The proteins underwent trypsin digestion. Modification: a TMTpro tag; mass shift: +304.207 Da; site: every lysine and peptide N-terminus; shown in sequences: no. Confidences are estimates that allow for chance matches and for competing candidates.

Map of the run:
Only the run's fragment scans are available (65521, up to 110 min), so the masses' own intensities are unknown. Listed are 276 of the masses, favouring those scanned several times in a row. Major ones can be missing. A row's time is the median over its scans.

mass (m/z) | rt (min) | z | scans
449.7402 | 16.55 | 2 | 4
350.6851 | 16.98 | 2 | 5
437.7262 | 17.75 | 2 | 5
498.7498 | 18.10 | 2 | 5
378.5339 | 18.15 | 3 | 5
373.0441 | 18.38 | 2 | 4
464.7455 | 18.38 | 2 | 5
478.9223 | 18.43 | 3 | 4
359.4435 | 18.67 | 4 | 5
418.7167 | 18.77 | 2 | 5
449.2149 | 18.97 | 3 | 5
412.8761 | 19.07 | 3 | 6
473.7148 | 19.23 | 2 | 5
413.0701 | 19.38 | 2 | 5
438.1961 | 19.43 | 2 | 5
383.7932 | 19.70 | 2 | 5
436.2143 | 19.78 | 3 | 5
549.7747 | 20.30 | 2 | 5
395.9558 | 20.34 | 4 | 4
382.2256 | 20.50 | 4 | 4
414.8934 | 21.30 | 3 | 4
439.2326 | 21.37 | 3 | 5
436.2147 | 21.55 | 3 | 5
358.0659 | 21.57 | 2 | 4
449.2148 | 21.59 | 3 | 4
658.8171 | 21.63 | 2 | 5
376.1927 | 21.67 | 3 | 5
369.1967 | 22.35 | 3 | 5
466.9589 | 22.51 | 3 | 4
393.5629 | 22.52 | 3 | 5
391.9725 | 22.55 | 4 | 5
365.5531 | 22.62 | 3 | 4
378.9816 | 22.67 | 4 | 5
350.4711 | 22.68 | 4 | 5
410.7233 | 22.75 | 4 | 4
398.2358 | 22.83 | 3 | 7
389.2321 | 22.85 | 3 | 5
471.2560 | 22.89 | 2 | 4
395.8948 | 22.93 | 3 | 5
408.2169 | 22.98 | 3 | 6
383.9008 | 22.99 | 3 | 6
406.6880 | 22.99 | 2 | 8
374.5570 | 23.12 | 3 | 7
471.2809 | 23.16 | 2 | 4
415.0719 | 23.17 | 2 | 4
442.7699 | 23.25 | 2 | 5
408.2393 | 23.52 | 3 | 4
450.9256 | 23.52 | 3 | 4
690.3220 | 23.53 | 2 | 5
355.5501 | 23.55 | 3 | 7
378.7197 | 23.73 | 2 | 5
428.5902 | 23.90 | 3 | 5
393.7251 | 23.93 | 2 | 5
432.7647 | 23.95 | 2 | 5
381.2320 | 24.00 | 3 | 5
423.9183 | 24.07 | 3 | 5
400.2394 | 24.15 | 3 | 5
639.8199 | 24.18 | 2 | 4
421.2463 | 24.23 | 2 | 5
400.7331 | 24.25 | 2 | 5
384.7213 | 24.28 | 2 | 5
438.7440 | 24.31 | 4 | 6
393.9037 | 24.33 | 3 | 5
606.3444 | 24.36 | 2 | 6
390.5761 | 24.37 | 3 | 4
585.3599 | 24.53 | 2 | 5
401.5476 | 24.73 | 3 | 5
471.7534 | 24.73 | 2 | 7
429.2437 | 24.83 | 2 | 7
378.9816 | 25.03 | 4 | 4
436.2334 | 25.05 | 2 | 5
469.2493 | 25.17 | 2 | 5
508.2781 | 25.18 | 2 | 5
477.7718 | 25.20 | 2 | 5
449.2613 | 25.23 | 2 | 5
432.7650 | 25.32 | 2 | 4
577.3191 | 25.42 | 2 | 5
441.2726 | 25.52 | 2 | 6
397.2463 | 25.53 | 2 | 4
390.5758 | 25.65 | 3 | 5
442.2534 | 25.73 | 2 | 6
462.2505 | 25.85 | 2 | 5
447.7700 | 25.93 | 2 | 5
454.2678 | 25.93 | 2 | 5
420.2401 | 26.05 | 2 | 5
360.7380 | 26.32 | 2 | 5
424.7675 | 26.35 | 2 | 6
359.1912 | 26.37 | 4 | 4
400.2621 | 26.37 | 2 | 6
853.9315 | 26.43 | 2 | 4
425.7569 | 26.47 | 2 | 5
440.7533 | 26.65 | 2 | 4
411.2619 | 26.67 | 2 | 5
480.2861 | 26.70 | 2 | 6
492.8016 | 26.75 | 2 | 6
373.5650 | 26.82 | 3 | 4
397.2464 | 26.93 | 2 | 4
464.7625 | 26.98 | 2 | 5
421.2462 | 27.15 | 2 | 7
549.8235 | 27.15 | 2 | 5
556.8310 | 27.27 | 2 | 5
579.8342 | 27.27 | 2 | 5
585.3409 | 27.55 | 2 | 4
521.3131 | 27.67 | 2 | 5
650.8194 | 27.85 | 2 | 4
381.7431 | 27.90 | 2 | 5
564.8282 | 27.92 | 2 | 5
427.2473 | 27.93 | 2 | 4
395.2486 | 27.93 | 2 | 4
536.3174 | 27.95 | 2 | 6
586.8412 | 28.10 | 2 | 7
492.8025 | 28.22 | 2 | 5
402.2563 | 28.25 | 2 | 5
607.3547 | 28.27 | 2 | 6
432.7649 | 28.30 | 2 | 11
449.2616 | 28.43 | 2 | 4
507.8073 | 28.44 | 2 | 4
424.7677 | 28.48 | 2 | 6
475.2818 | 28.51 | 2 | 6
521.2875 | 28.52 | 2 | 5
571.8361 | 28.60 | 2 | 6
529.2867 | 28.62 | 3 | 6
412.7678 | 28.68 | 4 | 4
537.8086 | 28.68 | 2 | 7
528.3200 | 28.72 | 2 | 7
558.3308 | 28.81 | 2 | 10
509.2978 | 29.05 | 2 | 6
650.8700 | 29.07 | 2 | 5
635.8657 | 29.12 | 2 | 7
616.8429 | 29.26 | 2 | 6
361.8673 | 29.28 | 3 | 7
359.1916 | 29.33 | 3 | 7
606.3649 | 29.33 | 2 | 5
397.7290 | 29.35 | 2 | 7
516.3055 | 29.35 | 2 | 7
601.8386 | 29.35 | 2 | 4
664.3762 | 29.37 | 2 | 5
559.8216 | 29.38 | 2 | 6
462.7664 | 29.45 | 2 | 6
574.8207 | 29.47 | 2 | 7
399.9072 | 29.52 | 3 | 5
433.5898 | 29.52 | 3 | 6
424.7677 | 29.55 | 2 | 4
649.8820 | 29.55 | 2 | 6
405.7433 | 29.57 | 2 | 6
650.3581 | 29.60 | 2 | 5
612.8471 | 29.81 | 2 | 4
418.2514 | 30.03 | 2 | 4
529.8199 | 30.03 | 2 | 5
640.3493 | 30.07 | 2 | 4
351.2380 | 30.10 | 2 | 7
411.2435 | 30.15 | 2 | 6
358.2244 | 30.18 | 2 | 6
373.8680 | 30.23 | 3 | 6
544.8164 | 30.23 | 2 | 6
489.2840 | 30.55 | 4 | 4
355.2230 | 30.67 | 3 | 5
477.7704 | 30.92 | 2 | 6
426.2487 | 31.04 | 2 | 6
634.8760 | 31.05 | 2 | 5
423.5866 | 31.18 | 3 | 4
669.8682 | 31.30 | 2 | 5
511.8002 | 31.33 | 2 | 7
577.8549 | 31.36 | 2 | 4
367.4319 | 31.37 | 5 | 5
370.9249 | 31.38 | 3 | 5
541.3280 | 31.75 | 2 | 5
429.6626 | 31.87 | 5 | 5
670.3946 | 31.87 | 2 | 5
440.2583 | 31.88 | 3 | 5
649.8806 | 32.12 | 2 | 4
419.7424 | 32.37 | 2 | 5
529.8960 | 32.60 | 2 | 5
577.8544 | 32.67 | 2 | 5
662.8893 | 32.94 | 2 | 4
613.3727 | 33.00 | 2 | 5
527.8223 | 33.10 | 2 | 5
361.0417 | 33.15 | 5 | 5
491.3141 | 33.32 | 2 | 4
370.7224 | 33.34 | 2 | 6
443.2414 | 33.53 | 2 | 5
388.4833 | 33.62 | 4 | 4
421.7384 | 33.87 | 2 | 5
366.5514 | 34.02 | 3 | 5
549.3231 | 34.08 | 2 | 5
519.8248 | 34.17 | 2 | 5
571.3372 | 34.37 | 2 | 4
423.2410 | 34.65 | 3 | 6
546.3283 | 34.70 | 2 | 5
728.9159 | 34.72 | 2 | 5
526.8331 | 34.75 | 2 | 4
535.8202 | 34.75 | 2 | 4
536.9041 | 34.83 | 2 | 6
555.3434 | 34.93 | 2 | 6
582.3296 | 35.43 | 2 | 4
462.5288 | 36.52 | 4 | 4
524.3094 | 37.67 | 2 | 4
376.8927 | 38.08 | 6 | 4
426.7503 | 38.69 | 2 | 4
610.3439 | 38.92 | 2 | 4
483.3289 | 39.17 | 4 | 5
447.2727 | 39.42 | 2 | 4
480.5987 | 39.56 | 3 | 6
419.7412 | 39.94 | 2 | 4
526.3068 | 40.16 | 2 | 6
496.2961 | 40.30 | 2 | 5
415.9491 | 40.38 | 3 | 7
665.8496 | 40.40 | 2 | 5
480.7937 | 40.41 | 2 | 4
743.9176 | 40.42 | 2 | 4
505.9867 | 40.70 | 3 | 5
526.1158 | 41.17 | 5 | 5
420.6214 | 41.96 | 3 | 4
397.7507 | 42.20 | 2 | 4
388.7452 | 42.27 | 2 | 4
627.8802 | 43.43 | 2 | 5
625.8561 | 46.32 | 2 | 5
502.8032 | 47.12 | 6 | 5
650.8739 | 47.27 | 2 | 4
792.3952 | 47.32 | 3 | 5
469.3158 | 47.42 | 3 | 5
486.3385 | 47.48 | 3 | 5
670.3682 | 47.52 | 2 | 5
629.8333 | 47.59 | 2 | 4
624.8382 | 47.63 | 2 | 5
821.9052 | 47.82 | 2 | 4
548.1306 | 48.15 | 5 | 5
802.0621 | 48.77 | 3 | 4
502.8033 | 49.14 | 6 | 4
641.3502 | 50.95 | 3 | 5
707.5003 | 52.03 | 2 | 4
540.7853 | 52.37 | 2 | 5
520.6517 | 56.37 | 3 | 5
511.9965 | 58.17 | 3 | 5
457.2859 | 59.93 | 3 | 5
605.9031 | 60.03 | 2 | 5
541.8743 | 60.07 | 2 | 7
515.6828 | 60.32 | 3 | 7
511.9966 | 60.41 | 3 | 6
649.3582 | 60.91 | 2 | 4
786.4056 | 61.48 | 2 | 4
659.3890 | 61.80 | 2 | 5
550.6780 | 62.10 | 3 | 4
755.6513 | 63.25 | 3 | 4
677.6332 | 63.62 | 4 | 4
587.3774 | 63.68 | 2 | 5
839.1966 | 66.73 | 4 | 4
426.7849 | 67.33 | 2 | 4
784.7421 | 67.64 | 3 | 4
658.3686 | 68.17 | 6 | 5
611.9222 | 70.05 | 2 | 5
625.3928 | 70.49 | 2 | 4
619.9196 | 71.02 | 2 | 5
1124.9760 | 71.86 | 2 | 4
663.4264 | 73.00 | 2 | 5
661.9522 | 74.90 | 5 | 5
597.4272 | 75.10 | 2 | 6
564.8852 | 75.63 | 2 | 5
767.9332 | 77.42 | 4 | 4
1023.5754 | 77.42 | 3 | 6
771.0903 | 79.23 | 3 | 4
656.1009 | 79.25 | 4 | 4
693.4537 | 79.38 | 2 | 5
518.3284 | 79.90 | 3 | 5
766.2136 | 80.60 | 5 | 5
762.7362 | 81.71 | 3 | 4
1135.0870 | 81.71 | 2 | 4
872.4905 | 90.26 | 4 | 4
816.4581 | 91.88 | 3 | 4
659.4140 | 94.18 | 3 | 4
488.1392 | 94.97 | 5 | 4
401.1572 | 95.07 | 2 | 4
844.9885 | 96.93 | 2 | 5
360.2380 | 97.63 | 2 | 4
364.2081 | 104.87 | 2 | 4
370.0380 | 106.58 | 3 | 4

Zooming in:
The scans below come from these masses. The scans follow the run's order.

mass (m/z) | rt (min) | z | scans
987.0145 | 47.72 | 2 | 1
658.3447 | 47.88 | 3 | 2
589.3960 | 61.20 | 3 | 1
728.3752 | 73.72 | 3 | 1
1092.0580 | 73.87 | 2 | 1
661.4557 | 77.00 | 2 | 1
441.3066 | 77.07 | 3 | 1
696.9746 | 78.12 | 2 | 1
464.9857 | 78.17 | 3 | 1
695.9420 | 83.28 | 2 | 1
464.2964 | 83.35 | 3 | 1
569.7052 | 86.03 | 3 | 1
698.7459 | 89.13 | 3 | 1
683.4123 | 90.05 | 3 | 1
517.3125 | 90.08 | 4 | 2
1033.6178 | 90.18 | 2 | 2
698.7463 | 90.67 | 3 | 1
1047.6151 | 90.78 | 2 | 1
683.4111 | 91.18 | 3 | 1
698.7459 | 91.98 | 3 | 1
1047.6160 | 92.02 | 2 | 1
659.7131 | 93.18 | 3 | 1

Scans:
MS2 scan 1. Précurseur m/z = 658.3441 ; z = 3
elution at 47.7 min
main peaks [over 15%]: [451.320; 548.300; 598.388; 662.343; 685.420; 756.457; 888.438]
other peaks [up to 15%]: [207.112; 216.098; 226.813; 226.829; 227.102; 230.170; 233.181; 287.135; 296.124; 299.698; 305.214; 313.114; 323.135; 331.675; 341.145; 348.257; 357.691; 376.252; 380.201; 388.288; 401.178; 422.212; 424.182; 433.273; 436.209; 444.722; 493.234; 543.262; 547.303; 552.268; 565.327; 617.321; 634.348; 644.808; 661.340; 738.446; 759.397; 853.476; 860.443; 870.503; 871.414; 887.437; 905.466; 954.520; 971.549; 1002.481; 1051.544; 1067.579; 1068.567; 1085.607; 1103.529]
Rank 1: AGDNPENTNASFK, 99%
Assignments:
  662.343 b4
  685.420 y3
  451.320 y1
  598.388 y2
  548.300 b3
  888.438 b6
  756.457 y4
  1002.481 b7
  341.145 internal NPE
  376.252 b1
  870.503 y5
  227.102 internal PE
  216.098 internal NT
  634.348 a4
  433.273 b2
  860.443 a6
  305.214 tag ion
  971.549 y6
  1068.567 y7-NH3
  401.178 internal NTNA
  853.476 y5-NH3
  323.135 internal NPE-H2O
  759.397 b5
  738.446 y4-H2O
  871.414 b6-NH3
  287.135 internal TNA
  348.257 a1
  954.520 y6-NH3
  299.698 y2^2
  1067.579 y7-H2O
  1103.529 b8

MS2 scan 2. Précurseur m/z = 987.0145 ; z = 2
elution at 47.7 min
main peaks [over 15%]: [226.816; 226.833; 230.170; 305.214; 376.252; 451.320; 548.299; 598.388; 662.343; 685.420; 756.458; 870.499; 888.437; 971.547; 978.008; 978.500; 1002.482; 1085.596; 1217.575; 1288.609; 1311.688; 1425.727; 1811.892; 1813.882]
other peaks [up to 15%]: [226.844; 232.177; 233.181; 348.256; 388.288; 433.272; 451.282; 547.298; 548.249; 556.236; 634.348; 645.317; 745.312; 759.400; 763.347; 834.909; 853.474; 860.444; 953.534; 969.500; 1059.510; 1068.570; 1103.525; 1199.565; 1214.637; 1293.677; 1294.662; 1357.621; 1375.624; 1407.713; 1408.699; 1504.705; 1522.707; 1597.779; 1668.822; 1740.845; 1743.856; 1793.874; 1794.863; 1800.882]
The same neutral mass as scan 1, at another charge and at about the same time. The peaks in common include that scan's b7, b8, y1, y2, y3, y4, y5 and y6.
Rank 1: AGDNPENTNASFK, 99%
Assignments:
  662.343 b4
  548.299 b3
  685.420 y3
  451.320 y1
  978.500 prec-NH3^2
  1311.688 y9
  598.388 y2
  376.252 b1
  870.499 y5
  756.458 y4
  888.437 b6
  1085.596 y7
  971.547 y6
  1217.575 b9
  1425.727 y10
  305.214 tag ion
  1288.609 b10
  1002.482 b7
  978.008 prec-H2O^2
  634.348 a4
  348.256 a1
  1103.525 b8
  1597.779 y12
  433.272 b2
  1408.699 y10-NH3
  1357.621 b11-H2O
  1214.637 y8
  860.444 a6
  1504.705 b12-H2O
  1522.707 b12
  645.317 b4-NH3
  1294.662 y9-NH3
  759.400 b5
  953.534 y6-H2O
  853.474 y5-NH3
  1293.677 y9-H2O
  1199.565 b9-H2O
  556.236 internal PENTN
  1407.713 y10-H2O
  1068.570 y7-NH3

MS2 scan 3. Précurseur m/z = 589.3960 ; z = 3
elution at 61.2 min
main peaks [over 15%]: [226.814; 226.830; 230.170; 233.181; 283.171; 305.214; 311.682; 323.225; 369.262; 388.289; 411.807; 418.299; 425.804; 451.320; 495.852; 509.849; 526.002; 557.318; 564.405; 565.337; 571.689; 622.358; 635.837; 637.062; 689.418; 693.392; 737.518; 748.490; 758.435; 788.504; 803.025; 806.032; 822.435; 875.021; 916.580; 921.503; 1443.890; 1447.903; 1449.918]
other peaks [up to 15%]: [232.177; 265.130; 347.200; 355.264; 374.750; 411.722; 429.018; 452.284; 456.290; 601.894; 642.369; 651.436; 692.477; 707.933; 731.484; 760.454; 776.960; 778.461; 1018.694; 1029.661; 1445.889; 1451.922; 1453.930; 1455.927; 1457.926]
Rank 1: KLPAPSLK, 99%
Assignments:
  451.320 y1
  748.490 y4
  425.804 b2^2
  916.580 y6
  509.849 b4^2
  369.262 b1^2
  564.405 y2
  305.214 tag ion
  737.518 b1
  651.436 y3
  1029.661 y7
  374.750 y4^2
  601.894 b6^2
  1018.694 b4

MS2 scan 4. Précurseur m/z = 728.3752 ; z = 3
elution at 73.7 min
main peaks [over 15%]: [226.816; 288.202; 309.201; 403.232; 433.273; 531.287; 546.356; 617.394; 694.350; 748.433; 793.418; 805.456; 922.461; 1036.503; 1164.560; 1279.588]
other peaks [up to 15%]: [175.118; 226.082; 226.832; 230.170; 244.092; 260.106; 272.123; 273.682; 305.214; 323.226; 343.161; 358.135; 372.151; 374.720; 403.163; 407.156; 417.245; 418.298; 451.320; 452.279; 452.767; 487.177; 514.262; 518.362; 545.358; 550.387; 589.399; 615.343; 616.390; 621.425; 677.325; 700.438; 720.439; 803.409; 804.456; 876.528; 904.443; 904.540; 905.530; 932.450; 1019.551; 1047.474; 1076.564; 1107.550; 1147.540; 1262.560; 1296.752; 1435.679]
Rank 1: QIAMGVDGANEVYNEIR, 99%
Assignments:
  617.394 b3
  805.456 b5
  694.350 y5
  546.356 b2
  433.273 b1
  793.418 y6
  1036.503 y8
  748.433 b4
  1279.588 y11
  1164.560 y10
  288.202 y2
  922.461 y7
  531.287 y4
  175.118 y1
  244.092 internal NE
  1262.560 y11-NH3
  1019.551 b7
  272.123 internal GVD
  403.163 internal MGVD
  518.362 a2
  417.245 y3
  514.262 y4-NH3
  1107.550 y9
  1435.679 y13
  305.214 tag ion
  1076.564 b8
  589.399 a3
  677.325 y5-NH3
  407.156 internal YNE
  372.151 internal GANE
  226.082 internal NE-H2O
  904.443 y7-H2O
  1147.540 y10-NH3
  720.439 a4
  260.106 internal AMG
  343.161 internal NEV
  358.135 internal DGAN

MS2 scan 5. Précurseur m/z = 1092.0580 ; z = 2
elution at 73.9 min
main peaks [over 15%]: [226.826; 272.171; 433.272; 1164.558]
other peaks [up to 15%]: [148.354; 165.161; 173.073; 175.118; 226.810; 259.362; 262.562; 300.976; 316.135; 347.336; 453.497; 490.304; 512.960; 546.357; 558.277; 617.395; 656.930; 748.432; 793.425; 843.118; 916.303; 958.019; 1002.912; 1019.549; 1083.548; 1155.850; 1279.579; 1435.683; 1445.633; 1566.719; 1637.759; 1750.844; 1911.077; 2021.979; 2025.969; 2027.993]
Same neutral mass as scan 4, in a different charge state and at about the same time. The peaks in common include scan 4's b3, b4, b7, y1, y6, y10, y11 and y13.
Rank 1: QIAMGVDGANEVYNEIR, 99%
Assignments:
  1164.558 y10
  433.272 b1
  617.395 b3
  1435.683 y13
  546.357 b2
  175.118 y1
  1566.719 y14
  1637.759 y15
  1019.549 b7
  748.432 b4
  793.425 y6
  1750.844 y16
  1083.548 prec-NH3^2
  1279.579 y11

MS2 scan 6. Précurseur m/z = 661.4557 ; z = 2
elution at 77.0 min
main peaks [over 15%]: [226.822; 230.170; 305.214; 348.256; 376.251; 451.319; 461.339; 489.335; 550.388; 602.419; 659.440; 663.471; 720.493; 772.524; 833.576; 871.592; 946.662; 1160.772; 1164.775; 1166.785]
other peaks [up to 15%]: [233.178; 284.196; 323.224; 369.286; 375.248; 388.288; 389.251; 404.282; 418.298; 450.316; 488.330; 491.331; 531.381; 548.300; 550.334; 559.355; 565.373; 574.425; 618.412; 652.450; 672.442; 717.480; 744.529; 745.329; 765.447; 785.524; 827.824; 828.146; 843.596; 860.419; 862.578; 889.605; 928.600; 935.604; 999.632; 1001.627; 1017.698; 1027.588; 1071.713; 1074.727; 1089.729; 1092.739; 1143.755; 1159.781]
Rank 1: AIIGLVK, 98%
Assignments:
  489.335 b2
  720.493 y4
  376.251 b1
  451.319 y1
  602.419 b3
  772.524 b5
  833.576 y5
  871.592 b6
  550.388 y2
  659.440 b4
  946.662 y6
  305.214 tag ion
  663.471 y3
  348.256 a1
  461.339 a2
  744.529 a5
  574.425 a3
  843.596 a6
  652.450 prec-H2O^2
  284.196 internal IIG

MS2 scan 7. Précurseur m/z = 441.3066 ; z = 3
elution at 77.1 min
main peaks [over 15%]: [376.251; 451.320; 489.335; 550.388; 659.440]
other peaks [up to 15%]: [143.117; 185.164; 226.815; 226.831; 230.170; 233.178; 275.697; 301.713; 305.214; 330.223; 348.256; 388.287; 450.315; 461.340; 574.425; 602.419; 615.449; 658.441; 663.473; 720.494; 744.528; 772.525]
Same neutral mass as scan 6, at another charge and at about the same time. The peaks in common include that scan's b2, b3, b4, b5, y1, y2, y3 and y4.
Rank 1: AIIGLVK, 99%
Assignments:
  451.320 y1
  659.440 b4
  489.335 b2
  376.251 b1
  550.388 y2
  602.419 b3
  772.525 b5
  461.340 a2
  720.494 y4
  348.256 a1
  305.214 tag ion
  744.528 a5
  275.697 y2^2
  574.425 a3
  663.473 y3

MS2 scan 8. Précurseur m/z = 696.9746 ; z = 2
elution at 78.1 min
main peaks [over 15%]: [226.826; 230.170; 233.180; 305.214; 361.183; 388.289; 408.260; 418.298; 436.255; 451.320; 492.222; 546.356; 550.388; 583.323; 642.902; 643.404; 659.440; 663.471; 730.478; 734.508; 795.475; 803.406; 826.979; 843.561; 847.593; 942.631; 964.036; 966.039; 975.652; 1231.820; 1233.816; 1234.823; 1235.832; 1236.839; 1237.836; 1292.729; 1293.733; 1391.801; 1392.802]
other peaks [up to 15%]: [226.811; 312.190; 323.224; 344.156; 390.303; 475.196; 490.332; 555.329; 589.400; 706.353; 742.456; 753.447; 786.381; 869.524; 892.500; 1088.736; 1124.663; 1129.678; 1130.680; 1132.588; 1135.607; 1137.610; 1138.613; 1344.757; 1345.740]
Rank 1: LQIALVK, 99%
Assignments:
  730.478 b4
  451.320 y1
  546.356 b2
  305.214 tag ion
  418.298 b1
  734.508 y4
  843.561 b5
  659.440 b3
  942.631 b6
  663.471 y3
  550.388 y2
  975.652 y6
  847.593 y5
  390.303 a1
Probable second peptide in the scan: MFIVGKPTIMGER, charge 3, m/z 696.40; its peaks: y3 361.183, y4 492.222, b2 583.323, y6 706.353, b4 795.475, y7 803.406, y9 1292.729, y10 1391.801

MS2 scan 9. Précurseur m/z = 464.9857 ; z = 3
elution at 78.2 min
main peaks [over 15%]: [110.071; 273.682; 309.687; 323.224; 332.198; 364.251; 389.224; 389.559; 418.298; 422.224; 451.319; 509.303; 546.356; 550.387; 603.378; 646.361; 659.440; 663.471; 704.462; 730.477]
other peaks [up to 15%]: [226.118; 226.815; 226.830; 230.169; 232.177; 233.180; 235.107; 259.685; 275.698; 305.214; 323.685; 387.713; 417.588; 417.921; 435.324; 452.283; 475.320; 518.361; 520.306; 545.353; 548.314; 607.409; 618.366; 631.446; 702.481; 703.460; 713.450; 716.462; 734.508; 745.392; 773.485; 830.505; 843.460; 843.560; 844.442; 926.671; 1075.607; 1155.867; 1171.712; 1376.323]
The same neutral mass as scan 8, in a different charge state and at about the same time. The peaks in common include scan 8's b2, b3, b4, b5, y1, y2, y3 and y4.
Rank 1: LQIALVK, 99%
Assignments:
  546.356 b2
  451.319 y1
  550.387 y2
  659.440 b3
  730.477 b4
  418.298 b1
  663.471 y3
  305.214 tag ion
  631.446 a3
  843.560 b5
  734.508 y4
  518.361 a2
  702.481 a4
  275.698 y2^2
  713.450 b4-NH3

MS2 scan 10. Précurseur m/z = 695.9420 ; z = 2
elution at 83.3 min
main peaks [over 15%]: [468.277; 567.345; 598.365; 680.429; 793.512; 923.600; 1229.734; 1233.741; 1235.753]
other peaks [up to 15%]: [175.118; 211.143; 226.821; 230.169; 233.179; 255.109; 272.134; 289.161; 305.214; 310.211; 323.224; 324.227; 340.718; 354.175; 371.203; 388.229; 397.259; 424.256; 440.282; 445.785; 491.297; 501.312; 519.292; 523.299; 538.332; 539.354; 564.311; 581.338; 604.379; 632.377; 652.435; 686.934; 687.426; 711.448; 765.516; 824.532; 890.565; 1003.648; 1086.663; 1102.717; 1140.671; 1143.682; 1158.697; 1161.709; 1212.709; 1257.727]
Rank 1: YVILPLVNR, 99%
Assignments:
  793.512 b4
  680.429 b3
  468.277 b1
  923.600 y8
  598.365 y5
  567.345 b2
  824.532 y7
  581.338 y5-NH3
  175.118 y1
  711.448 y6
  440.282 a1
  1003.648 b6
  272.134 y2-NH3
  211.143 internal LP
  305.214 tag ion
  310.211 internal PLV
  371.203 y3-NH3
  687.426 prec-NH3^2
  289.161 y2
  424.256 internal PLVN
  539.354 a2
  324.227 internal ILP
  388.229 y3
  686.934 prec-H2O^2
  765.516 a4
  652.435 a3
  1102.717 b7
  890.565 b5
  501.312 y4

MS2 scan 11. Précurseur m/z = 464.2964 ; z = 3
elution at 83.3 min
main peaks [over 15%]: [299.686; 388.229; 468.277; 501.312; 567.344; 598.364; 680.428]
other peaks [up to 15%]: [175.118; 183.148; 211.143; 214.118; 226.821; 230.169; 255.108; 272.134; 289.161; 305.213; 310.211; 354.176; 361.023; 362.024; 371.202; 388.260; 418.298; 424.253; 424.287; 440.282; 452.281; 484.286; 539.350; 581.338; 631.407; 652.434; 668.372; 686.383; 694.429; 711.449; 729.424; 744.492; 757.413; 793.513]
Same neutral mass as scan 10, at another charge and at about the same time. Shared peaks include that scan's b3, b4, y1, y2, y3, y4, y5 and y6.
Rank 1: YVILPLVNR, 99%
Assignments:
  567.344 b2
  598.364 y5
  468.277 b1
  680.428 b3
  501.312 y4
  388.229 y3
  299.686 y5^2
  211.143 internal LP
  183.148 internal LP-CO
  539.350 a2
  440.282 a1
  711.449 y6
  175.118 y1
  581.338 y5-NH3
  272.134 y2-NH3
  652.434 a3
  305.213 tag ion
  371.202 y3-NH3
  289.161 y2
  310.211 internal PLV
  793.513 b4
  424.253 internal PLVN
  484.286 y4-NH3
  214.118 internal VN
  694.429 y6-NH3

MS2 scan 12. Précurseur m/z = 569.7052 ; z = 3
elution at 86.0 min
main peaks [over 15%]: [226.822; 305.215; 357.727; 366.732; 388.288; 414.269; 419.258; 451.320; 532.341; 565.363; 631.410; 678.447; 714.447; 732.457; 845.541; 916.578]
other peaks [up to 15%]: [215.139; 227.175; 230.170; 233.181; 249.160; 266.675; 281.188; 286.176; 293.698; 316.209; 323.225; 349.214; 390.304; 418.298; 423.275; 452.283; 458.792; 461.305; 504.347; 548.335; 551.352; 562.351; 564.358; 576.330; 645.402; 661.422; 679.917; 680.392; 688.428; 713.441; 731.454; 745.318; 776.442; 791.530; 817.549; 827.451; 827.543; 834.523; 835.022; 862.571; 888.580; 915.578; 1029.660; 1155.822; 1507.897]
Rank 1: NLVTLALINK, 99%
Assignments:
  565.363 y2
  714.447 b4-H2O
  732.457 b4
  451.320 y1
  916.578 b6
  532.341 b2
  631.410 b3
  678.447 y3
  845.541 b5
  305.215 tag ion
  419.258 b1
  791.530 y4
  548.335 y2-NH3
  423.275 y5-NH3^2
  1029.660 b7
  215.139 internal TL
  504.347 a2
  661.422 y3-NH3
  862.571 y5
  286.176 internal TLA
  817.549 a5
  888.580 a6
  227.175 internal LI

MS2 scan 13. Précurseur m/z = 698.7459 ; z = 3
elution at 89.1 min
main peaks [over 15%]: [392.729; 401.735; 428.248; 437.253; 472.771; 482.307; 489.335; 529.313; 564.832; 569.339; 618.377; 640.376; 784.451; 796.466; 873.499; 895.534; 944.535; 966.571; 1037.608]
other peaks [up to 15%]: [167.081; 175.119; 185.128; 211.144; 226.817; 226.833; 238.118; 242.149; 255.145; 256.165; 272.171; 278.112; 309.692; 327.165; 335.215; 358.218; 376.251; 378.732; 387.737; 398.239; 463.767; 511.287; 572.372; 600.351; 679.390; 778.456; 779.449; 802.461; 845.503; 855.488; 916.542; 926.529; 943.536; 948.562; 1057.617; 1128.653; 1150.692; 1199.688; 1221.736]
Rank 1: ALT(+27.99)PSAALAAVVGASPLPR, 90%
Assignments:
  944.535 b7
  796.466 y8
  618.377 b3
  784.451 b5-H2O
  895.534 y9
  966.571 y10
  482.307 y4
  1037.608 y11
  873.499 b6
  569.339 y5
  640.376 y6
  489.335 b2
  255.145 y2-NH3
  802.461 b5
  272.171 y2
  256.165 internal AAL
  855.488 b6-H2O
  376.251 b1
  1150.692 y12
  1057.617 b8
  185.128 internal AL
  511.287 internal PSAALA
  1199.688 b10
  1128.653 b9
  242.149 internal AAV
  778.456 y8-H2O
  175.119 y1
  327.165 internal PSAA
  679.390 y7-H2O
  211.144 internal PL
  845.503 a6
  926.529 b7-H2O
  916.542 a7
  948.562 y10-H2O
  1221.736 y13

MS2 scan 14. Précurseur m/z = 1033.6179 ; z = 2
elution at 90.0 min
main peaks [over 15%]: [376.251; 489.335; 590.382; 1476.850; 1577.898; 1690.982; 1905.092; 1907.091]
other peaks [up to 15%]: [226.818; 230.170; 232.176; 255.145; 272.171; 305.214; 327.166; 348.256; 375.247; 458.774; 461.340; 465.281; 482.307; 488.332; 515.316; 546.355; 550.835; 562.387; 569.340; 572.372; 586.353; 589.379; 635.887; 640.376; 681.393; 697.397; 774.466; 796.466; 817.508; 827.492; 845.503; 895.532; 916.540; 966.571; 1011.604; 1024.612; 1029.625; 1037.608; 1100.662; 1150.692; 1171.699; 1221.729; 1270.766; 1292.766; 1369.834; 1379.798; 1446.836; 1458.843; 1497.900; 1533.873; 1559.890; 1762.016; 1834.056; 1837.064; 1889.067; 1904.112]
Compared with scan 13, this peptide measures about 27.99 Da lighter. Shared peaks include scan 13's y5, y6, y8, y9, y10, y11, y12 and y13. Shifted by that mass: scan 13's b3 to 590.382, b5 to 774.466, b6 to 845.503, b7 to 916.540, b8 to 1029.625.
Rank 1: ALTPSAALAAVVGASPLPR, 99%
Assignments:
  1476.850 y16
  590.382 b3
  376.251 b1
  489.335 b2
  1577.898 y17
  1690.982 y18
  1037.608 y11
  1221.729 y13
  348.256 a1
  1024.612 prec-H2O^2
  1150.692 y12
  966.571 y10
  916.540 b7
  697.397 y7
  796.466 y8
  562.387 a3
  572.372 b3-H2O
  255.145 y2-NH3
  1292.766 y14
  305.214 tag ion
  1379.798 y15
  482.307 y4
  1171.699 b10
  461.340 a2
  1029.625 b8
  845.503 b6
  1100.662 b9
  895.532 y9
  1270.766 b11
  774.466 b5
  569.340 y5
  272.171 y2
  1369.834 b12
  681.393 y15-H2O^2
  1458.843 y16-H2O
  465.281 y4-NH3
  640.376 y6
  1559.890 y17-H2O
  817.508 a6
  827.492 b6-H2O
  327.166 internal PSAA
  1497.900 b14

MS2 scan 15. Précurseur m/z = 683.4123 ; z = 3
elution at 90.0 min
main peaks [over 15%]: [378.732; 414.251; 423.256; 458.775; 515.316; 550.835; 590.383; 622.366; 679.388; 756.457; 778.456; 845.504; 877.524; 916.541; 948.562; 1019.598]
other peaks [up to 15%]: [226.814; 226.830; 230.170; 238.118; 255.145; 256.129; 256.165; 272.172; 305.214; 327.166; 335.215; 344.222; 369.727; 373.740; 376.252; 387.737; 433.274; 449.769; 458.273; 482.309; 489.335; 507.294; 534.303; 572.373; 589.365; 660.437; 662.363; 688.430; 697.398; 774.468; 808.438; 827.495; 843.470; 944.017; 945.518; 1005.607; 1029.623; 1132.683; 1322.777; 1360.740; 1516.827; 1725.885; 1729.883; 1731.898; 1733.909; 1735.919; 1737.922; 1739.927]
Against scan 14, this peptide measures about 18.01 Da lighter. Shared peaks include scan 14's b2, b3, b5, b6, b7, b8, y2 and y4. Moved by the same mass: scan 14's y6 to 622.366, y7 to 679.388, y8 to 778.456, y9 to 877.524, y10 to 948.562.
Rank 1: ALTPSAALAAVVGAS(-18.01)PLPR, 90%
Assignments:
  679.388 y7
  590.383 b3
  778.456 y8
  916.541 b7
  948.562 y10
  877.524 y9
  1019.598 y11
  756.457 b5-H2O
  622.366 y6
  845.504 b6
  489.335 b2
  572.373 b3-H2O
  238.118 internal AS(-18.01)P
  774.468 b5
  255.145 y2-NH3
  482.309 y4
  1132.683 y12
  272.172 y2
  327.166 internal PSAA
  376.252 b1
  256.165 internal AAL
  827.495 b6-H2O
  662.363 y7-NH3
  534.303 y5-NH3
  305.214 tag ion
  1029.623 b8
  256.129 internal PSA

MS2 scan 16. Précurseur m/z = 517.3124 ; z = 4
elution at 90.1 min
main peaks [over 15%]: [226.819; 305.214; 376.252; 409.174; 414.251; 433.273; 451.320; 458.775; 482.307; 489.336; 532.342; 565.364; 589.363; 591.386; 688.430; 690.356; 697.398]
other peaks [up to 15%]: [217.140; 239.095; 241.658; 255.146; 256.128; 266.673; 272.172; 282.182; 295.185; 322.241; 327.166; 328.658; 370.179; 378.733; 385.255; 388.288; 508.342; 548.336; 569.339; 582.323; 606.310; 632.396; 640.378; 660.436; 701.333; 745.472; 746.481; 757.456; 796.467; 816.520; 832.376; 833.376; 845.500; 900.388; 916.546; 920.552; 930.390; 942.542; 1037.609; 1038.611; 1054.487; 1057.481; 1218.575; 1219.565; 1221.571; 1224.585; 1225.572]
Same neutral mass as scan 14, at another charge and at about the same time. Recurring here: scan 14's b7, y2, y4, y5, y6, y7, y8 and y11.
Rank 1: ALTPSAALAAVVGASPLPR, 99%
Assignments:
  697.398 y7
  489.336 b2
  482.307 y4
  376.252 b1
  305.214 tag ion
  796.467 y8
  569.339 y5
  255.146 y2-NH3
  640.378 y6
  916.546 b7
  327.166 internal PSAA
  272.172 y2
  241.658 y4^2
  256.128 internal PSA
  385.255 y3
  1038.611 y11 isotope
  1037.609 y11
  845.500 b6

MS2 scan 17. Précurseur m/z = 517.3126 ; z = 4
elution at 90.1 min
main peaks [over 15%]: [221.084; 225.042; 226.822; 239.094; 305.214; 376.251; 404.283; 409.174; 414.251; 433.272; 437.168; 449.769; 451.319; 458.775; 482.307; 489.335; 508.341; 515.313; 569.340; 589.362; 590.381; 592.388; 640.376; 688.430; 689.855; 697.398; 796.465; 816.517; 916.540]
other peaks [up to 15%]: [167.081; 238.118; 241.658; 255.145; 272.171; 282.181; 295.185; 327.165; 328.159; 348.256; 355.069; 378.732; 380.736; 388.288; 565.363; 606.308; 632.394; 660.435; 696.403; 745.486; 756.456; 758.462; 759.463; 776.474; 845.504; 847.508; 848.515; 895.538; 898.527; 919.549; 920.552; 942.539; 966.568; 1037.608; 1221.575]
The same neutral mass as scan 14, in a different charge state and at about the same time. Shared peaks include scan 14's y4, y5, y6, y7, y8, y9, y10 and y11.
Rank 1: ALTPSAALAAVVGASPLPR, 99%
Assignments:
  697.398 y7
  590.381 b3
  489.335 b2
  482.307 y4
  796.465 y8
  376.251 b1
  305.214 tag ion
  569.340 y5
  916.540 b7
  640.376 y6
  255.145 y2-NH3
  756.456 b5-H2O
  327.165 internal PSAA
  241.658 y4^2
  272.171 y2
  348.256 a1
  1037.608 y11
  966.568 y10
  895.538 y9
  845.504 b6
  898.527 b7-H2O

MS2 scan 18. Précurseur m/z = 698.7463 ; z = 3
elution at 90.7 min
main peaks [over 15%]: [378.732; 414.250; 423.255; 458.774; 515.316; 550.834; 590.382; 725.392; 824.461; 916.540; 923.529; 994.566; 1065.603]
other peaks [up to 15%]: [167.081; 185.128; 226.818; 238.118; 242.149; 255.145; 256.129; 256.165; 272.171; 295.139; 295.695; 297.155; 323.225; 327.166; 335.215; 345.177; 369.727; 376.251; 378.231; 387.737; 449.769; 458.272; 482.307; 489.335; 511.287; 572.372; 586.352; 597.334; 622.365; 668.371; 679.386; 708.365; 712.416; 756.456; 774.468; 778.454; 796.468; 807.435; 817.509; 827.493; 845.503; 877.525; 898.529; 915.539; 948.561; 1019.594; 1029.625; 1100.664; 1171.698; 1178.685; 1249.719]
Same precursor as scan 13, but 2 min later. A modification may sit on another residue here, which would move the fragments between the two sites. Recurring here: scan 13's b1, b2, y2 and y4.
Rank 1: ALTPSAALAAVVGAS(+27.99)PLPR, 90%
Assignments:
  725.392 y7
  824.461 y8
  590.382 b3
  916.540 b7
  923.529 y9
  994.566 y10
  1065.603 y11
  668.371 y6
  845.503 b6
  756.456 b5-H2O
  255.145 y2-NH3
  572.372 b3-H2O
  482.307 y4
  597.334 y5
  238.118 internal PSA-H2O
  489.335 b2
  272.171 y2
  774.468 b5
  327.166 internal PSAA
  511.287 internal PSAALA
  376.251 b1
  256.165 internal AAL
  185.128 internal AL
  1178.685 y12
  1029.625 b8
  256.129 internal PSA
  827.493 b6-H2O
  1100.664 b9
  242.149 internal AAV
  1171.698 b10
  898.529 b7-H2O
  708.365 y7-NH3
  807.435 y8-NH3
  1249.719 y13
  817.509 a6

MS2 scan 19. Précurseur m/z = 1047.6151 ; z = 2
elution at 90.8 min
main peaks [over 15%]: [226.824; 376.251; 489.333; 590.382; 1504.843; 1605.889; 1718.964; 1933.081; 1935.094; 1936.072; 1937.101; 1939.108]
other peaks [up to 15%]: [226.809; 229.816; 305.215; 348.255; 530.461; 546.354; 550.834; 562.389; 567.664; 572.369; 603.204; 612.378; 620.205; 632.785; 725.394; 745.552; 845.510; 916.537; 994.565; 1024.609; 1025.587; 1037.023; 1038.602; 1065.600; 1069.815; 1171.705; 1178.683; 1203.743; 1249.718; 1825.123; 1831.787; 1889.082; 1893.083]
Same neutral mass as scan 18, in a different charge state and at about the same time. Shared peaks include that scan's b6, b7, b10, y7, y10, y11, y12 and y13.
Rank 1: ALTPSAALAAVVGAS(+27.99)PLPR, 80%
Assignments:
  1504.843 y16
  590.382 b3
  376.251 b1
  489.333 b2
  1605.889 y17
  1718.964 y18
  1038.602 prec-H2O^2
  348.255 a1
  994.565 y10
  1065.600 y11
  1249.718 y13
  916.537 b7
  305.215 tag ion
  562.389 a3
  572.369 b3-H2O
  1171.705 b10
  1178.683 y12
  845.510 b6
  725.394 y7

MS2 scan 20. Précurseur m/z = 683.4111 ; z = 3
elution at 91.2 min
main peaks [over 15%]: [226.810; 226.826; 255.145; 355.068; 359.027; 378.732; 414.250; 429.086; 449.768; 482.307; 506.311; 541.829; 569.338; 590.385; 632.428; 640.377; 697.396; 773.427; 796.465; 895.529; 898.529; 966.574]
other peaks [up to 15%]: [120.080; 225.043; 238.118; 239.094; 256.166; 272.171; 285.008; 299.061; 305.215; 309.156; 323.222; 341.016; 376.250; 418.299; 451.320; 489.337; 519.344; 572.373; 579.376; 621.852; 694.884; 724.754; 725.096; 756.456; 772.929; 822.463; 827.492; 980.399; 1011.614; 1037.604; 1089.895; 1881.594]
The same precursor as scan 15. A modification may sit on another residue here, which would move the fragments between the two sites. Shared peaks include scan 15's b1, b2, b3, y2 and y4.
Rank 1: ALTPS(-18.01)AALAAVVGASPLPR, 80%; else ALT(-18.01)PSAALAAVVGASPLPR, 10%
Localization is not certain.
Assignments (top candidate):
  697.396 y7
  898.529 b7
  590.385 b3
  796.465 y8
  482.307 y4
  895.529 y9
  966.574 y10
  255.145 y2-NH3
  569.338 y5
  640.377 y6
  572.373 b3-H2O
  756.456 b5
  827.492 b6
  489.337 b2
  1037.604 y11
  309.156 internal PS(-18.01)AA
  272.171 y2
  238.118 internal PS(-18.01)A
  256.166 internal AAL
  376.250 b1
  1011.614 b8
  305.215 tag ion

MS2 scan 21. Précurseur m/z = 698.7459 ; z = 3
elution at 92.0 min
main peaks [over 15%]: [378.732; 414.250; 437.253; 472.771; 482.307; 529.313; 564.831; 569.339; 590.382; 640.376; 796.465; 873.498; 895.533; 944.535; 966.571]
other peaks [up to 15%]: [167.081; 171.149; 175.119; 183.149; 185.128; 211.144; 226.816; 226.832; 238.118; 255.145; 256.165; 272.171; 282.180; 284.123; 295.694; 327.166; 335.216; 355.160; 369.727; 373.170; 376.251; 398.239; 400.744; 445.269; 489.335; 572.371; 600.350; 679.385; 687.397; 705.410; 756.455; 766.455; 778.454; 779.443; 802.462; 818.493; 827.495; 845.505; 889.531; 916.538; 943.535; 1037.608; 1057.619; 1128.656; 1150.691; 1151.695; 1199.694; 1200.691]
The same precursor as scan 13, but 3 min later. A modification may sit on another residue here, which would move the fragments between the two sites. Shared peaks include scan 13's y4, y5, y6, y8, y9, y10, y11 and y12.
Rank 1: ALTPS(+27.99)AALAAVVGASPLPR, 85%
Assignments:
  944.535 b7
  796.465 y8
  590.382 b3
  966.571 y10
  895.533 y9
  873.498 b6
  640.376 y6
  482.307 y4
  569.339 y5
  1037.608 y11
  255.145 y2-NH3
  572.371 b3-H2O
  489.335 b2
  272.171 y2
  355.160 internal PS(+27.99)AA
  802.462 b5
  211.144 internal PL
  376.251 b1
  256.165 internal AAL
  1057.619 b8
  185.128 internal AL
  183.149 internal PL-CO
  916.538 a7
  1151.695 y12 isotope
  1128.656 b9
  679.385 y7-H2O
  284.123 internal PS(+27.99)A
  1150.691 y12
  175.119 y1
  779.443 y8-NH3
  1200.691 b10 isotope
  845.505 a6
  1199.694 b10
  778.454 y8-H2O

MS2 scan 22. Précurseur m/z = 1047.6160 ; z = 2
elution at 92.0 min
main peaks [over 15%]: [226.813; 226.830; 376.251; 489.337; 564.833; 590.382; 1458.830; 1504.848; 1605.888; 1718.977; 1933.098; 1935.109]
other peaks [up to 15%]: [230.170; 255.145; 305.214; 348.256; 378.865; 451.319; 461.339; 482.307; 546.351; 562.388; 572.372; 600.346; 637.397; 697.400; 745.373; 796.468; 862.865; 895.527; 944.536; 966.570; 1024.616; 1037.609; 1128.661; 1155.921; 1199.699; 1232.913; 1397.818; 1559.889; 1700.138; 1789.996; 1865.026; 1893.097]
Same neutral mass as scan 18, at another charge. A modification may sit on another residue here, which would move the fragments between the two sites. Shared peaks include scan 18's b1, b2, b3 and y4.
Rank 1: ALTPS(+27.99)AALAAVVGASPLPR, 85%
Assignments:
  1504.848 y16
  590.382 b3
  376.251 b1
  489.337 b2
  1718.977 y18
  1605.888 y17
  1037.609 y11
  482.307 y4
  1397.818 b12
  562.388 a3
  944.536 b7
  796.468 y8
  697.400 y7
  461.339 a2
  305.214 tag ion
  255.145 y2-NH3
  966.570 y10
  1199.699 b10
  572.372 b3-H2O
  348.256 a1
  1128.661 b9
  895.527 y9

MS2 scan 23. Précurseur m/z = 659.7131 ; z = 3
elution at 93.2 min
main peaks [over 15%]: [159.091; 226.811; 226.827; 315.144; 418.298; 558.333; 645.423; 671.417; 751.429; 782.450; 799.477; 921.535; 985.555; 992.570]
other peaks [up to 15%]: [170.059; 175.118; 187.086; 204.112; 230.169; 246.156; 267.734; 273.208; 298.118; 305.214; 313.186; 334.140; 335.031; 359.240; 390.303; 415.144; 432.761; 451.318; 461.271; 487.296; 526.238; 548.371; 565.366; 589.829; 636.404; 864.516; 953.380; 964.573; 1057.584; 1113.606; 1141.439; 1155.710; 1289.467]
Rank 1: IFADLGAWQIAQLAR, 99%
Assignments:
  751.429 b4
  671.417 y6
  159.091 imm(W)
  558.333 y5
  799.477 y7
  992.570 b7
  418.298 b1
  921.535 b6
  985.555 y8
  782.450 y7-NH3
  315.144 internal WQ
  487.296 y4
  565.366 b2
  864.516 b5
  246.156 y2
  175.118 y1
  359.240 y3
  334.140 internal FAD
  964.573 a7
  313.186 internal QIA
  390.303 a1
  305.214 tag ion
  1113.606 y10
  636.404 b3

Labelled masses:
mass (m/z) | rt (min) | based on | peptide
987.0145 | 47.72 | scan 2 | AGDNPENTNASFK
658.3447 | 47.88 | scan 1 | AGDNPENTNASFK
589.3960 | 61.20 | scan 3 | KLPAPSLK
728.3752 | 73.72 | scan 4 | QIAMGVDGANEVYNEIR
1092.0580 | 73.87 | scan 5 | QIAMGVDGANEVYNEIR
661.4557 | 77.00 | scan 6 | AIIGLVK
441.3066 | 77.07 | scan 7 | AIIGLVK
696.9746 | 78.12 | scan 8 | LQIALVK
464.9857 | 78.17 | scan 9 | LQIALVK
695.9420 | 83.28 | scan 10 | YVILPLVNR
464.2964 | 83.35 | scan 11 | YVILPLVNR
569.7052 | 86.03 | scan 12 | NLVTLALINK
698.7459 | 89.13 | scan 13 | ALT(+27.99)PSAALAAVVGASPLPR
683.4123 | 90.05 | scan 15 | ALTPSAALAAVVGAS(-18.01)PLPR
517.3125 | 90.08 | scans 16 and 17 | ALTPSAALAAVVGASPLPR
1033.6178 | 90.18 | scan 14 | ALTPSAALAAVVGASPLPR
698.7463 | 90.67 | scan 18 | ALTPSAALAAVVGAS(+27.99)PLPR
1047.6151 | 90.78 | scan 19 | ALTPSAALAAVVGAS(+27.99)PLPR (uncertain)
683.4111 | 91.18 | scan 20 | ALTPS(-18.01)AALAAVVGASPLPR (site uncertain)
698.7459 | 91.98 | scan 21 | ALTPS(+27.99)AALAAVVGASPLPR
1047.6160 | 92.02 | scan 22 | ALTPS(+27.99)AALAAVVGASPLPR
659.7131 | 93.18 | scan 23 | IFADLGAWQIAQLAR